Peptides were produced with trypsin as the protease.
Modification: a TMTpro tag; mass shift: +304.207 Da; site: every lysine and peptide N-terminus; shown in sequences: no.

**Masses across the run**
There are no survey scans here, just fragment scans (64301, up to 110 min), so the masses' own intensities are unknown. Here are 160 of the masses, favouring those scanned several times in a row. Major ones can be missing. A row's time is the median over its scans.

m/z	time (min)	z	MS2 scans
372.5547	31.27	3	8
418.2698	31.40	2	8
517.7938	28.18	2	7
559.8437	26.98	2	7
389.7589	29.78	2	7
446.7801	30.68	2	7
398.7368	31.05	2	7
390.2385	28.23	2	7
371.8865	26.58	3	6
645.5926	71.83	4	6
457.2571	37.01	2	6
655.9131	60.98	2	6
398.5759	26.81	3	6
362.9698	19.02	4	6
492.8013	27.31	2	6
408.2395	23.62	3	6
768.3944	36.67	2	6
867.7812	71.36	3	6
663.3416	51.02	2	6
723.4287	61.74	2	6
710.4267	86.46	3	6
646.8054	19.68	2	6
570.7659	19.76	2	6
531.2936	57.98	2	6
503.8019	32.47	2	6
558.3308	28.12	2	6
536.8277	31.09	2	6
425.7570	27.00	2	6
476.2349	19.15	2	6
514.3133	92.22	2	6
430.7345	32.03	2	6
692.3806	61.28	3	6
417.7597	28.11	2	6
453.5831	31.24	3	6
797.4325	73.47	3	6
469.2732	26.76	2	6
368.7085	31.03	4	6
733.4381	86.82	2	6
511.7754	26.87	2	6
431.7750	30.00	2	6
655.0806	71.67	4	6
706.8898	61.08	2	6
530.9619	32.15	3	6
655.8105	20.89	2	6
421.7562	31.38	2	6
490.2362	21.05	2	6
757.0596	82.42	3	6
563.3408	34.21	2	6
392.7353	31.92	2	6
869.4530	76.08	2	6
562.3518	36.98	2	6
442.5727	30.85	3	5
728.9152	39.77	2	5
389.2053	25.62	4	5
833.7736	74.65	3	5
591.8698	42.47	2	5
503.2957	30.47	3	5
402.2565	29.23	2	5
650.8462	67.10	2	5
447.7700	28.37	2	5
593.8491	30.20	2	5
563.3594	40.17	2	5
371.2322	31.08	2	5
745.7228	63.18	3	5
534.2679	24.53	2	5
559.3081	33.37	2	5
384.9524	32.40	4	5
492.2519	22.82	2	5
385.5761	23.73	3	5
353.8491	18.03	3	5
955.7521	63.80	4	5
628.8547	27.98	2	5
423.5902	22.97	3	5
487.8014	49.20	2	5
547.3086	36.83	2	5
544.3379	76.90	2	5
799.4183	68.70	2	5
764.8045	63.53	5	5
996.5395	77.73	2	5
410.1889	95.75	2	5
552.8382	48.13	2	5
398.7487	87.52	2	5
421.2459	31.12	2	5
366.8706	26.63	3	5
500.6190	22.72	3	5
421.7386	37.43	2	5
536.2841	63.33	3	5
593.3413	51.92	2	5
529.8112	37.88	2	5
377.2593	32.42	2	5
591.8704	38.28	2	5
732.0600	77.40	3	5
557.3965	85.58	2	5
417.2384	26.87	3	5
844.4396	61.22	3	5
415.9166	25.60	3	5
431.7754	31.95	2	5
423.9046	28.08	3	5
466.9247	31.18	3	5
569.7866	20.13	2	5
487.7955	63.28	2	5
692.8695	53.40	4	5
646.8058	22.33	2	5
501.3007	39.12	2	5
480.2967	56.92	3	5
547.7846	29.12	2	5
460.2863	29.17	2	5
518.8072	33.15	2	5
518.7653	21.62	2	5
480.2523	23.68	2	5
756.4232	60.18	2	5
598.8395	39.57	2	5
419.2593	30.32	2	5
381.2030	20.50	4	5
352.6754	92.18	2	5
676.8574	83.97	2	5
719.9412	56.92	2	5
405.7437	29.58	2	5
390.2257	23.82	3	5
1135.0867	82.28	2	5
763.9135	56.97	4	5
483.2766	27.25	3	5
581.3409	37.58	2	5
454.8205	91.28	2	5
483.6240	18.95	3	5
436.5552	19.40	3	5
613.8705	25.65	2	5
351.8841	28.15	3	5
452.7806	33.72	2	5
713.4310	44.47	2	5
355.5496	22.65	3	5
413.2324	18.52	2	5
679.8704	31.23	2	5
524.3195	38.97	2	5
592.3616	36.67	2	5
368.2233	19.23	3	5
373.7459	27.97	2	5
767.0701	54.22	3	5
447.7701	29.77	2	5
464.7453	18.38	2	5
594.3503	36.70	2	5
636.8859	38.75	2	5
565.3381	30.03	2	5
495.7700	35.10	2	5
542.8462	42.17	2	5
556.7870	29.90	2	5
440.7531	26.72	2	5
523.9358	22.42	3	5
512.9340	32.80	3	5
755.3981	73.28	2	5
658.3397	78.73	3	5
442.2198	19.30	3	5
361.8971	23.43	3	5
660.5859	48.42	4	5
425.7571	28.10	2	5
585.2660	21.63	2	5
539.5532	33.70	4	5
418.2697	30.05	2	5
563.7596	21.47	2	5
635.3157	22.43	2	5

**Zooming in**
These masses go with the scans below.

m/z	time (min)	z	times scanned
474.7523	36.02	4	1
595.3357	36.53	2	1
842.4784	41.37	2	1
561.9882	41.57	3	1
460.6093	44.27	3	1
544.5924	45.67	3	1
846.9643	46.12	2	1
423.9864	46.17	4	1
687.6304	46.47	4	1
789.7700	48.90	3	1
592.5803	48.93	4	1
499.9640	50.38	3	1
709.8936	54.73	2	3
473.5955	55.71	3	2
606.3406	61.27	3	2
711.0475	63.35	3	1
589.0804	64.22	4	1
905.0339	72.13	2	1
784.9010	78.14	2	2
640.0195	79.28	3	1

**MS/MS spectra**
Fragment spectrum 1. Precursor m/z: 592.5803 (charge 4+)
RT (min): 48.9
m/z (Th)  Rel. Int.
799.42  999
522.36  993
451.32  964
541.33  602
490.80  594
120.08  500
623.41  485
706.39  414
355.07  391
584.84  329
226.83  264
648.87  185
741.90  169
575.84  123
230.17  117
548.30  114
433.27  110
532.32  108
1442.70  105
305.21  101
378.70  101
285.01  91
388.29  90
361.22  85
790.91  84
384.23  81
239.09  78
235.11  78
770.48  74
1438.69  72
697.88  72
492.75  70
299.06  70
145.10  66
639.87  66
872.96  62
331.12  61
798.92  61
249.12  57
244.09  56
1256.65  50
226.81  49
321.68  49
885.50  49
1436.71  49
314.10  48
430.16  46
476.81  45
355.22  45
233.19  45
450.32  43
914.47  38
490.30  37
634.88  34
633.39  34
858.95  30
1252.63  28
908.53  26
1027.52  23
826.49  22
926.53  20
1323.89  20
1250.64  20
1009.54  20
Possible sequences:
1. QDKTSQDADFTAK: 99%
Explained peaks:
- 120.08: immonium F
- 244.09: int QD
- 249.12: int FT
- 305.21: whole tag
- 331.12: int SQD
- 430.16: int QDAD
- 433.27: b1
- 451.32: y1
- 490.80: b3++
- 522.36: y2
- 532.32: b4-H2O++
- 541.33: b4++
- 548.30: b2
- 575.84: b5-H2O++
- 584.84: b5++
- 623.41: y3
- 639.87: b6-H2O++
- 648.87: b6++
- 697.88: b7-NH3++
- 706.39: b7++
- 741.90: b8++
- 770.48: y4
- 790.91: b9-NH3++
- 799.42: b9++
- 872.96: b10++
- 885.50: y5
- 914.47: b11-H2O++

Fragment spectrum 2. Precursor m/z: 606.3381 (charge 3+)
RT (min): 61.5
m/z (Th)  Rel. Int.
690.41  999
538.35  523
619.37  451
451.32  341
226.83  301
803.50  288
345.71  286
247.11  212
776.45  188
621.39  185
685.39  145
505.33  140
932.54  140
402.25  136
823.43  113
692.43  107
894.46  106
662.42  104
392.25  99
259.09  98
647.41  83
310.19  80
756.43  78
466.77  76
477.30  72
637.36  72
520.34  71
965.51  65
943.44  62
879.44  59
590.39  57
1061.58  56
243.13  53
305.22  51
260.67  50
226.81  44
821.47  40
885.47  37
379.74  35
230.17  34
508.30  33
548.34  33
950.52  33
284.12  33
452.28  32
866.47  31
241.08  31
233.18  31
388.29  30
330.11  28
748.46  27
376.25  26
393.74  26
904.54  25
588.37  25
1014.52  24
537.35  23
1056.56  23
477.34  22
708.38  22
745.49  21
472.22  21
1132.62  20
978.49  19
Possible sequences:
1. SINALEEAM[Oxidation]SK: 99%
Explained peaks:
- 241.08: int EE-H2O
- 243.13: int LE
- 259.09: int EE
- 260.67: y2-H2O++
- 305.22: whole tag
- 392.25: b1
- 451.32: y1
- 477.34: a2
- 505.33: b2
- 520.34: y2-H2O
- 538.35: y2
- 619.37: b3
- 621.39: y3-CH4SO
- 662.42: a4
- 685.39: y3
- 690.41: b4
- 692.43: y4-CH4SO
- 756.43: y4
- 803.50: b5
- 821.47: y5-CH4SO
- 885.47: y5
- 904.54: a6
- 932.54: b6
- 950.52: y6-CH4SO
- 1014.52: y6
- 1061.58: b7
- 1132.62: b8
Probable co-eluting peptide: ATLGEVGNAEHM[Oxidation]LR [z=3] - b2 477.30, b3 590.39, b4 647.41, b5 776.45, y8 943.44

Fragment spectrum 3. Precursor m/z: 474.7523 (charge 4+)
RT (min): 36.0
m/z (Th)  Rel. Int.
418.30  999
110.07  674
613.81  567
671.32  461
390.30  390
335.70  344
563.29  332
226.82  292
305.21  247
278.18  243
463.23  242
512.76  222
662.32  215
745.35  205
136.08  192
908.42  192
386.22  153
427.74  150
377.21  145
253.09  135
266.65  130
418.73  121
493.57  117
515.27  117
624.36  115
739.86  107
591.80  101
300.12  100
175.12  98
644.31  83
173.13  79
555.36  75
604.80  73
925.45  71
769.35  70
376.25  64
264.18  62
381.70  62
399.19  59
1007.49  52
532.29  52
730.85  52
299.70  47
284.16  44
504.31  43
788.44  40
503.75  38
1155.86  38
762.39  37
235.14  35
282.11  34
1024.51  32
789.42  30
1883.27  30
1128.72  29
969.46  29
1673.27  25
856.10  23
Possible sequences:
1. IHDTTVYTESNRR: 99%
Explained peaks:
- 110.07: immonium H
- 136.08: immonium Y
- 175.12: y1
- 253.09: int HD
- 266.65: y4++
- 278.18: b2++
- 305.21: whole tag
- 335.70: b3++
- 377.21: b4-H2O++
- 381.70: y6++
- 386.22: b4++
- 390.30: a1
- 418.30: b1
- 427.74: b5-H2O++
- 463.23: y7++
- 493.57: y12+++
- 503.75: y8-H2O++
- 512.76: y8++
- 515.27: y4-NH3
- 532.29: y4
- 555.36: b2
- 563.29: y9++
- 604.80: y10-H2O++
- 613.81: y10++
- 644.31: y5-NH3
- 662.32: y11-H2O++
- 671.32: y11++
- 730.85: y12-H2O++
- 739.86: y12++
- 762.39: y6
- 908.42: y7-NH3
- 925.45: y7
- 1007.49: y8-NH3
- 1024.51: y8

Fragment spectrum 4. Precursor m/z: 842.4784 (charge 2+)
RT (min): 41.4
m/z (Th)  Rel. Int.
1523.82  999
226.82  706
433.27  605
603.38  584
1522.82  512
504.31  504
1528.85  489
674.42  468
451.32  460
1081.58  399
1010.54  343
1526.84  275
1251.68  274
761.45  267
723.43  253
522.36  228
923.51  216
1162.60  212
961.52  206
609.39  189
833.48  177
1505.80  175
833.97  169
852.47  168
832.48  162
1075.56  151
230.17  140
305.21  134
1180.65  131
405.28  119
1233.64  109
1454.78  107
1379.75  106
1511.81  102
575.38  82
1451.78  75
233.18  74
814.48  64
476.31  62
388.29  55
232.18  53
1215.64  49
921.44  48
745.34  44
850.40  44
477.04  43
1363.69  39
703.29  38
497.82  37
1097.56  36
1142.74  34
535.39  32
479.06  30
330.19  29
Possible sequences:
1. QAVASAENSAK: 99%
Explained peaks:
- 305.21: whole tag
- 405.28: a1
- 433.27: b1
- 451.32: y1
- 476.31: a2
- 504.31: b2
- 522.36: y2
- 575.38: a3
- 603.38: b3
- 609.39: y3
- 674.42: b4
- 723.43: y4
- 761.45: b5
- 814.48: b6-H2O
- 832.48: b6
- 833.48: precursor-H2O++
- 833.97: precursor-NH3++
- 852.47: y5
- 923.51: y6
- 961.52: b7
- 1010.54: y7
- 1075.56: b8
- 1081.58: y8
- 1162.60: b9
- 1180.65: y9
- 1233.64: b10
- 1251.68: y10

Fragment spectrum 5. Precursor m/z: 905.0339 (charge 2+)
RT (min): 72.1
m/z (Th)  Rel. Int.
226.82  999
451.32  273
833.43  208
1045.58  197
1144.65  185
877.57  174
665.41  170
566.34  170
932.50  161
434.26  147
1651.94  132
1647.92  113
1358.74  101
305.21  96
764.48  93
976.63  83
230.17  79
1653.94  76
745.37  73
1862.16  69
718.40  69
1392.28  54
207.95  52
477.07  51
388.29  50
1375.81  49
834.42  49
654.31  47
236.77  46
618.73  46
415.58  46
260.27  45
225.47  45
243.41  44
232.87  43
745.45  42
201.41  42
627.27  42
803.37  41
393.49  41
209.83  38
Possible sequences:
1. ELGNDVLVVDK: 99%
Explained peaks:
- 305.21: whole tag
- 434.26: b1
- 451.32: y1
- 566.34: y2
- 665.41: y3
- 718.40: b4
- 764.48: y4
- 833.43: b5
- 877.57: y5
- 932.50: b6
- 976.63: y6
- 1045.58: b7
- 1144.65: b8
- 1358.74: b10
- 1375.81: y10

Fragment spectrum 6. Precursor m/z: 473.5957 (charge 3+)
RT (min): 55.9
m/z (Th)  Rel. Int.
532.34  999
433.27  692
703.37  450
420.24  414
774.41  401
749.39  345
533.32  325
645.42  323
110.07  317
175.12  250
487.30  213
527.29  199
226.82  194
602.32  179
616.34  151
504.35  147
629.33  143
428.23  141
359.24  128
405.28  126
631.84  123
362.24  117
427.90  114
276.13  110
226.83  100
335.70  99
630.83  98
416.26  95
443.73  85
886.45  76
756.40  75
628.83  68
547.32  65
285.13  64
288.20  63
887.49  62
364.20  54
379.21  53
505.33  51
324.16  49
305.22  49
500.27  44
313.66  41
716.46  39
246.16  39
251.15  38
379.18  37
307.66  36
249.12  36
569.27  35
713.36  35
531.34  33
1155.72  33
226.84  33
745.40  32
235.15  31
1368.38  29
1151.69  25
Possible sequences:
1. DIHFEGLQR: 98%
Explained peaks:
- 110.07: immonium H
- 175.12: y1
- 305.22: whole tag
- 335.70: b3++
- 416.26: y3
- 420.24: b1
- 443.73: y7++
- 500.27: y8++
- 505.33: a2
- 533.32: b2
- 602.32: y5
- 749.39: y6
- 886.45: y7
Probable co-eluting peptide: GAVLASEQALR [z=3] - y2 288.20, y3 359.24, b2 433.27, y4 487.30, b3 532.34, y5 616.34, b4 645.42, y6 703.37, b5 716.46, y7 774.41, y8 887.49

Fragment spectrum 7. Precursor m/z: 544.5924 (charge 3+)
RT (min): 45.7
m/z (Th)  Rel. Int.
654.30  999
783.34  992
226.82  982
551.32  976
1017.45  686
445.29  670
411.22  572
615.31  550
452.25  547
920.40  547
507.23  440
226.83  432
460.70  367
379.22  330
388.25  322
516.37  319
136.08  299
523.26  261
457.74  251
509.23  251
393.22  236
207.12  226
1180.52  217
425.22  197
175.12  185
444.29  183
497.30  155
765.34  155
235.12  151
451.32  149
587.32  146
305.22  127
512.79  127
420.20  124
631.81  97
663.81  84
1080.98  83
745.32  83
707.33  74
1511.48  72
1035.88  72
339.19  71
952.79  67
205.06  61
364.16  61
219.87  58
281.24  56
Possible sequences:
1. M[Oxidation]YPHEFSGGMR: 99%
Explained peaks:
- 136.08: immonium Y
- 175.12: y1
- 207.12: int PH-CO
- 235.12: int PH
- 305.22: whole tag
- 364.16: int PHE
- 420.20: y4
- 425.22: b4++
- 452.25: b1
- 460.70: y8++
- 507.23: y5
- 509.23: y9++
- 523.26: precursor-CH4SO+++
- 551.32: b2-CH4SO
- 587.32: a2
- 615.31: b2
- 654.30: y6
- 663.81: b9++
- 765.34: y7-H2O
- 783.34: y7
- 920.40: y8
- 1017.45: y9
- 1180.52: y10

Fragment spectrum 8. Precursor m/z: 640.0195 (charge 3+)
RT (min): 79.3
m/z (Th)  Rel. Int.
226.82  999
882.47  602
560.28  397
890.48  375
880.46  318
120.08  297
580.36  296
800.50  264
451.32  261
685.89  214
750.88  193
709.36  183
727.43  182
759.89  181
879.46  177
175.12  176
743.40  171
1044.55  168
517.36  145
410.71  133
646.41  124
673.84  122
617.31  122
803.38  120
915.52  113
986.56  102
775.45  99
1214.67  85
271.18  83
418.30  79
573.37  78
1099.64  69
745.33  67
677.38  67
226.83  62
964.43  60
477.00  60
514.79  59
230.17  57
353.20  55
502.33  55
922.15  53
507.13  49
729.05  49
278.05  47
Possible sequences:
1. LVEEDPGFFEK: 99%
Explained peaks:
- 120.08: immonium F
- 418.30: b1
- 451.32: y1
- 514.79: y6++
- 517.36: b2
- 580.36: y2
- 646.41: b3
- 727.43: y3
- 750.88: y10++
- 775.45: b4
- 890.48: b5
- 1044.55: b7

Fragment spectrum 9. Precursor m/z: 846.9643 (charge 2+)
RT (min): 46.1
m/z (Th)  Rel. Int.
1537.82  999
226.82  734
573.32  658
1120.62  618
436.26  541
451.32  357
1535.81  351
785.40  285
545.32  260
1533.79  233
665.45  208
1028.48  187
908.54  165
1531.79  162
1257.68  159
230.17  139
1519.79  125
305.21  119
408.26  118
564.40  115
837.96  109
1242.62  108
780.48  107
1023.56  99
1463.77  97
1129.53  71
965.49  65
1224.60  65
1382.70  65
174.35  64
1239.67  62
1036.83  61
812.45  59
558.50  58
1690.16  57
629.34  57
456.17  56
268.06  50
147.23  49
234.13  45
Possible sequences:
1. MHPDQDTLK: 99%
Explained peaks:
- 305.21: whole tag
- 408.26: a1
- 436.26: b1
- 451.32: y1
- 456.17: int PDQD
- 545.32: a2
- 564.40: y2
- 573.32: b2
- 629.34: y8++
- 665.45: y3
- 780.48: y4
- 785.40: b4
- 837.96: precursor-H2O++
- 908.54: y5
- 1023.56: y6
- 1028.48: b6
- 1120.62: y7
- 1129.53: b7
- 1224.60: b8-H2O
- 1239.67: y8-H2O
- 1242.62: b8
- 1257.68: y8

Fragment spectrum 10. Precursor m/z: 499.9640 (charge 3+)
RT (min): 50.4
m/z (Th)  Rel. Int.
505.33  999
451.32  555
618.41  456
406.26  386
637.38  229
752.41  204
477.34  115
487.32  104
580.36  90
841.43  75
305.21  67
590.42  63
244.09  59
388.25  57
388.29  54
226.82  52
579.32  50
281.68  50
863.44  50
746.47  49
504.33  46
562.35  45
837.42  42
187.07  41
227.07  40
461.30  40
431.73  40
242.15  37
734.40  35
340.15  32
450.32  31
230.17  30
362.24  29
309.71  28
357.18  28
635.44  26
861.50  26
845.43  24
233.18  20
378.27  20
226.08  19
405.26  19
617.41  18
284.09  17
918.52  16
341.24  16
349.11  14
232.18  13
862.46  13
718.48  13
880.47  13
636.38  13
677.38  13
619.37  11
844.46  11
Possible sequences:
1. TVLQDGEK: 99%
Explained peaks:
- 187.07: int GE
- 242.15: int LQ
- 244.09: int QD
- 281.68: y2-H2O++
- 305.21: whole tag
- 357.18: int LQD
- 378.27: a1
- 406.26: b1
- 431.73: y5-H2O++
- 451.32: y1
- 477.34: a2
- 487.32: b2-H2O
- 505.33: b2
- 562.35: y2-H2O
- 580.36: y2
- 590.42: a3
- 618.41: b3
- 619.37: y3-H2O
- 637.38: y3
- 718.48: a4
- 734.40: y4-H2O
- 746.47: b4
- 752.41: y4
- 861.50: b5
- 862.46: y5-H2O
- 863.44: y5-NH3
- 880.47: y5
- 918.52: b6

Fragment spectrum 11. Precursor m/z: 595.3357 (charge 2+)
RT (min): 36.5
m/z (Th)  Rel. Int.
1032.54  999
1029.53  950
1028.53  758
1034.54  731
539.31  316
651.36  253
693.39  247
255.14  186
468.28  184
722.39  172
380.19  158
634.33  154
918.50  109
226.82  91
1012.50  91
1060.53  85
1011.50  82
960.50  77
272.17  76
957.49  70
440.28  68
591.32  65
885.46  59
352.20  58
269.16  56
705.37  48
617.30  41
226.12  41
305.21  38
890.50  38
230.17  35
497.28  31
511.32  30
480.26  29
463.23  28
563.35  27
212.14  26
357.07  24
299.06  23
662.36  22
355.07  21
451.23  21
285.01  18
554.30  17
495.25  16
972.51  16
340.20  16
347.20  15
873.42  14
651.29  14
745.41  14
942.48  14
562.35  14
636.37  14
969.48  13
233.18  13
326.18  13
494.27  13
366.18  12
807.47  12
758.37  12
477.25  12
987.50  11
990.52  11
Possible sequences:
1. YAPGPQPR: 99%
Explained peaks:
- 226.12: int APG
- 255.14: y2-NH3
- 272.17: y2
- 305.21: whole tag
- 326.18: y6++
- 380.19: int PGPQ
- 440.28: a1
- 468.28: b1
- 477.25: int PGPQP
- 480.26: y4-NH3
- 497.28: y4
- 511.32: a2
- 539.31: b2
- 554.30: y5
- 634.33: y6-NH3
- 636.37: b3
- 651.36: y6
- 693.39: b4
- 705.37: y7-NH3
- 722.39: y7
- 890.50: a6
- 918.50: b6

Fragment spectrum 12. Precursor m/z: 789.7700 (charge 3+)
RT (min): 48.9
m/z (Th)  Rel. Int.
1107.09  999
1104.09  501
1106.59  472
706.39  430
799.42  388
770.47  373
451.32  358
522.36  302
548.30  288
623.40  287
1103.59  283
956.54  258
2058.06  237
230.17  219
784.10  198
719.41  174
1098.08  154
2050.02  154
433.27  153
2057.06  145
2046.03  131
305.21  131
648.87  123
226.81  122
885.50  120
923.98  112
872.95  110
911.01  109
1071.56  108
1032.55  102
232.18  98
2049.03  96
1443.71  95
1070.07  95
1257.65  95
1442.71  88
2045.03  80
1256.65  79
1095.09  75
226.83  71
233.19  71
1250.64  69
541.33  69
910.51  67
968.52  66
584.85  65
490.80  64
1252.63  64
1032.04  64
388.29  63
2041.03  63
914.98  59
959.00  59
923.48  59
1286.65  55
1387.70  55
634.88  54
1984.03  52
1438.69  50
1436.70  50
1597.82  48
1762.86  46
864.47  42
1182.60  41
Same neutral mass as scan 1, in a different charge state and at about the same time. The peaks in common include that scan's b7++, b9++, b10++, y1, y2, y3, y4 and y5.
Possible sequences:
1. QDKTSQDADFTAK: 99%
Explained peaks:
- 305.21: whole tag
- 433.27: b1
- 451.32: y1
- 490.80: b3++
- 522.36: y2
- 541.33: b4++
- 548.30: b2
- 584.85: b5++
- 623.40: y3
- 648.87: b6++
- 706.39: b7++
- 770.47: y4
- 784.10: precursor-NH3+++
- 799.42: b9++
- 872.95: b10++
- 885.50: y5
- 910.51: y11++
- 911.01: y11++ isotope
- 923.48: b11++
- 923.98: b11++ isotope
- 956.54: y6
- 959.00: b12++
- 1071.56: y7
- 1182.60: y8-NH3
- 1286.65: y9
- 1387.70: y10
- 1597.82: b9

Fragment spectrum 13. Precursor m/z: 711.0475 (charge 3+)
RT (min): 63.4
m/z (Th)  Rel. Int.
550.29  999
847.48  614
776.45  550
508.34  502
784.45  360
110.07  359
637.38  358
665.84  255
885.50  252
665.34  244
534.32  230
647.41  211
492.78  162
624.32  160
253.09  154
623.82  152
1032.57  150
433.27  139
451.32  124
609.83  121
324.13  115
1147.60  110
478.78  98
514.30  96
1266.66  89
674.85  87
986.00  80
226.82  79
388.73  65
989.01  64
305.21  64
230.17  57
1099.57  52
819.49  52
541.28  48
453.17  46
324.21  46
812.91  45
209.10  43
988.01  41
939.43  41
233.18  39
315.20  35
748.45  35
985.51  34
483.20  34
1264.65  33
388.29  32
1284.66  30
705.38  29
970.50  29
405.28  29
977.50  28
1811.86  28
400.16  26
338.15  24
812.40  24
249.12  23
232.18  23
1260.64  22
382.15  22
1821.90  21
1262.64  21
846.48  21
Possible sequences:
1. QTIEAHDFTFEGK: 99%
Explained peaks:
- 110.07: immonium H
- 209.10: int AH
- 249.12: int FT
- 253.09: int HD
- 305.21: whole tag
- 324.13: int AHD
- 338.15: int EAH
- 400.16: int HDF
- 405.28: a1
- 433.27: b1
- 451.32: y1
- 453.17: int EAHD
- 492.78: b6++
- 508.34: y2
- 534.32: b2
- 541.28: b7-H2O++
- 550.29: b7++
- 623.82: b8++
- 624.32: b8++ isotope
- 637.38: y3
- 647.41: b3
- 665.34: b9-H2O++
- 665.84: b9-H2O++ isotope
- 705.38: precursor-NH3+++
- 748.45: a4
- 776.45: b4
- 784.45: y4
- 812.40: b11++
- 812.91: b11++ isotope
- 819.49: a5
- 847.48: b5
- 885.50: y5
- 1032.57: y6
- 1099.57: b7
- 1147.60: y7
- 1284.66: y8

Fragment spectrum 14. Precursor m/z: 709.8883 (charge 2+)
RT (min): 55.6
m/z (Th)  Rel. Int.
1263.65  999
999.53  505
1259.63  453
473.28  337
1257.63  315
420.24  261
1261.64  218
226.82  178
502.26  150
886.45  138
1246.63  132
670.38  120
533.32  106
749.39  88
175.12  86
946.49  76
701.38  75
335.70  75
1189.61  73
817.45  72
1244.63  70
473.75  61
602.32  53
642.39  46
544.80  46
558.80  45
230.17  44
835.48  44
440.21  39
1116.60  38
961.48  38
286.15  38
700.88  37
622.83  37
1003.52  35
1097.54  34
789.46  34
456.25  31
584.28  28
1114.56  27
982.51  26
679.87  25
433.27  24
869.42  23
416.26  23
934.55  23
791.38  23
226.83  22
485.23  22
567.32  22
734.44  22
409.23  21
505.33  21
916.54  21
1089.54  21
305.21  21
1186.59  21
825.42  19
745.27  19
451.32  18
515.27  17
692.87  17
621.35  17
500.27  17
The same neutral mass as scan 6, at another charge and at about the same time. Recurring here: that scan's b1, b2, y1, y3, y5, y6, y7 and y8++.
Possible sequences:
1. DIHFEGLQR: 99%
Explained peaks:
- 175.12: y1
- 286.15: y2-NH3
- 305.21: whole tag
- 409.23: b4++
- 416.26: y3
- 420.24: b1
- 456.25: y4-NH3
- 473.28: y4
- 473.75: b5++
- 500.27: y8++
- 502.26: b6++
- 505.33: a2
- 533.32: b2
- 558.80: b7++
- 602.32: y5
- 622.83: b8++
- 642.39: a3
- 670.38: b3
- 700.88: precursor-H2O++
- 701.38: precursor-NH3++
- 749.39: y6
- 789.46: a4
- 817.45: b4
- 869.42: y7-NH3
- 886.45: y7
- 946.49: b5
- 982.51: y8-NH3
- 999.53: y8
- 1003.52: b6
- 1116.60: b7

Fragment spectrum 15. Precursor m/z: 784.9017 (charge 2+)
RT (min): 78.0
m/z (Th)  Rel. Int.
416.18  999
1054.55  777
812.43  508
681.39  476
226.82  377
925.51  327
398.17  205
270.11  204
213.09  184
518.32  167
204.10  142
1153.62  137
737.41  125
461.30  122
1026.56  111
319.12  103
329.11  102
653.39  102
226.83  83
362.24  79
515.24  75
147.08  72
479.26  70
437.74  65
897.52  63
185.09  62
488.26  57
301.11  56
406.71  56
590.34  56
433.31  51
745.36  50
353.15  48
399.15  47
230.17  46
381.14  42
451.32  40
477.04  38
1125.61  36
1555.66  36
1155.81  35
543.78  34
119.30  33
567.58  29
Possible sequences:
1. GVGYMLEVPDGQ: 99%
Explained peaks:
- 147.08: y1
- 185.09: int PD-CO
- 204.10: y2
- 213.09: int PD
- 270.11: int PDG
- 301.11: y3-H2O
- 319.12: y3
- 362.24: b1
- 398.17: y4-H2O
- 399.15: y4-NH3
- 416.18: y4
- 433.31: a2
- 461.30: b2
- 515.24: y5
- 518.32: b3
- 653.39: a4
- 681.39: b4
- 812.43: b5
- 897.52: a6
- 925.51: b6
- 1026.56: a7
- 1054.55: b7
- 1153.62: b8

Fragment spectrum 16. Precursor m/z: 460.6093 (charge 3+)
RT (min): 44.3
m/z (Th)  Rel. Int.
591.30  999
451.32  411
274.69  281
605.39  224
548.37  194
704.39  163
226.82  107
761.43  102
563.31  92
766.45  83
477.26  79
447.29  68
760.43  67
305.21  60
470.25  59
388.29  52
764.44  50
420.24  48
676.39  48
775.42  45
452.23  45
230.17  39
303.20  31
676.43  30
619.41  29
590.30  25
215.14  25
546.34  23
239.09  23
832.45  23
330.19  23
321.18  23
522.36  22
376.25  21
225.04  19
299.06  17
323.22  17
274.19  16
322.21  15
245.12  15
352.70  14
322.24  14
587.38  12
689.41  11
Possible sequences:
1. DGNIAGPK: 99%
Explained peaks:
- 274.69: y2++
- 303.20: y3++
- 305.21: whole tag
- 420.24: b1
- 451.32: y1
- 477.26: b2
- 548.37: y2
- 563.31: a3
- 587.38: y3-H2O
- 591.30: b3
- 605.39: y3
- 676.39: a4
- 676.43: y4
- 704.39: b4
- 775.42: b5
- 832.45: b6

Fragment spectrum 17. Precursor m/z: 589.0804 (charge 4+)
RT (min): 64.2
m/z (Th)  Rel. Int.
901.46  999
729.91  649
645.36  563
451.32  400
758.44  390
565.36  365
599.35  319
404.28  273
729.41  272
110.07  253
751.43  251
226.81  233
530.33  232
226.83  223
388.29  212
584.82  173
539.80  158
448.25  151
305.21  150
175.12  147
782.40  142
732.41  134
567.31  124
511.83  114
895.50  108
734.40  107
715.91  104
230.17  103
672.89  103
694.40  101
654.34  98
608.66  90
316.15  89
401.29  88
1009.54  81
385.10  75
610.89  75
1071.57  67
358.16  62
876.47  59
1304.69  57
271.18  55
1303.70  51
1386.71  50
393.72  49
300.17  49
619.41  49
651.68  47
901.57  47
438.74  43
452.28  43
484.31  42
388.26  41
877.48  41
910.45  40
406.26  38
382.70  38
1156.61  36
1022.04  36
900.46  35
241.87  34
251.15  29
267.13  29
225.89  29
Possible sequences:
1. TEKTEFNHIDEIIR: 99%
Explained peaks:
- 110.07: immonium H
- 175.12: y1
- 271.18: y2-NH3
- 305.21: whole tag
- 358.16: int IDE
- 401.29: y3
- 406.26: b1
- 448.25: y7++
- 484.31: b3++
- 530.33: y4
- 584.82: precursor-NH3++++
- 599.35: b5++
- 608.66: b10+++
- 645.36: y5
- 651.68: b11+++
- 672.89: b6++
- 729.91: b7++
- 758.44: y6
- 877.48: y7-H2O
- 895.50: y7
- 1009.54: y8
- 1156.61: y9
- 1386.71: y11

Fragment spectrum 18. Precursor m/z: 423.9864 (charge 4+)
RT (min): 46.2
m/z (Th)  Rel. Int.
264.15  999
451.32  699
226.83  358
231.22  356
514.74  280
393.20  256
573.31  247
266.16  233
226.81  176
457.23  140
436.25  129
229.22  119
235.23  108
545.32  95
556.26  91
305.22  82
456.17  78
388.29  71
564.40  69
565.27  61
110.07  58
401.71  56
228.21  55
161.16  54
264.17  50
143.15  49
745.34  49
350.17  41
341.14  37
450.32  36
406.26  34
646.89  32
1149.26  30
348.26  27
The same neutral mass as scan 9, in a different charge state and at about the same time. The peaks in common include that scan's b1, b2, y1 and y2.
Possible sequences:
1. MHPDQDTLK: 99%
Explained peaks:
- 110.07: immonium H
- 305.22: whole tag
- 341.14: int PDQ
- 393.20: b4++
- 436.25: b1
- 451.32: y1
- 456.17: int PDQD
- 457.23: b5++
- 514.74: b6++
- 545.32: a2
- 556.26: b7-H2O++
- 564.40: y2
- 565.27: b7++
- 573.31: b2

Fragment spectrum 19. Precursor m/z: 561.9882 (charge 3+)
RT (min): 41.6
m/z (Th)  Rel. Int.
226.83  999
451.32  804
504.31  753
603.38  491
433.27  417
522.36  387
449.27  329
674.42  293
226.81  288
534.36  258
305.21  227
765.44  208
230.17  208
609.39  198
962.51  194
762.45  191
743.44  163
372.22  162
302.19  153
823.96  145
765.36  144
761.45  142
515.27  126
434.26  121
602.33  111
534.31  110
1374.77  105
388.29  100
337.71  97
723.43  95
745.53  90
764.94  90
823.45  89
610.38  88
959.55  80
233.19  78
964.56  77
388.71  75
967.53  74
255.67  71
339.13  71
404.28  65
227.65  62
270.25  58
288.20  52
Same neutral mass as scan 4, at another charge and at about the same time. Shared peaks include that scan's b2, b3, b4, b5, y1, y2, y3 and y4.
Possible sequences:
1. QAVASAENSAK: 99%
Explained peaks:
- 305.21: whole tag
- 433.27: b1
- 451.32: y1
- 504.31: b2
- 522.36: y2
- 603.38: b3
- 609.39: y3
- 674.42: b4
- 723.43: y4
- 743.44: b5-H2O
- 761.45: b5

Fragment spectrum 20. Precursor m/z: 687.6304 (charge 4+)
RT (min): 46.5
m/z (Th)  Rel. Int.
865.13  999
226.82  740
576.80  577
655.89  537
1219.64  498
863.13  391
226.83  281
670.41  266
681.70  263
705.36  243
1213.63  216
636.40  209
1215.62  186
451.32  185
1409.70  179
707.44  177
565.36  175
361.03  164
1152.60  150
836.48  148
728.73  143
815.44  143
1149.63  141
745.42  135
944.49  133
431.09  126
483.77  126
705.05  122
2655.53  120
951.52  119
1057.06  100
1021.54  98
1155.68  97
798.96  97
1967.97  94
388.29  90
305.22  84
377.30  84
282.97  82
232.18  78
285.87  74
Possible sequences: not identified

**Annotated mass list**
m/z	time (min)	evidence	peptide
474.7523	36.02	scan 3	IHDTTVYTESNRR
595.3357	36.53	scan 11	YAPGPQPR
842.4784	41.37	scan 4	QAVASAENSAK
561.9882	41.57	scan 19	QAVASAENSAK
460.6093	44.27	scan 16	DGNIAGPK
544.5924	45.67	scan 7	M[Oxidation]YPHEFSGGMR
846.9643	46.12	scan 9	MHPDQDTLK
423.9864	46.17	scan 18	MHPDQDTLK
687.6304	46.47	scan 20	not assigned
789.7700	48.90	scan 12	QDKTSQDADFTAK
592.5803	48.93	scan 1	QDKTSQDADFTAK
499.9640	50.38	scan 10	TVLQDGEK
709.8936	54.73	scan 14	DIHFEGLQR
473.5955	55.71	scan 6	DIHFEGLQR
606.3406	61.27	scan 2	SINALEEAM[Oxidation]SK
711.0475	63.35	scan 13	QTIEAHDFTFEGK
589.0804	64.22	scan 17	TEKTEFNHIDEIIR
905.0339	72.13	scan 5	ELGNDVLVVDK
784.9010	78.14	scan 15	GVGYMLEVPDGQ
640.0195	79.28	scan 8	LVEEDPGFFEK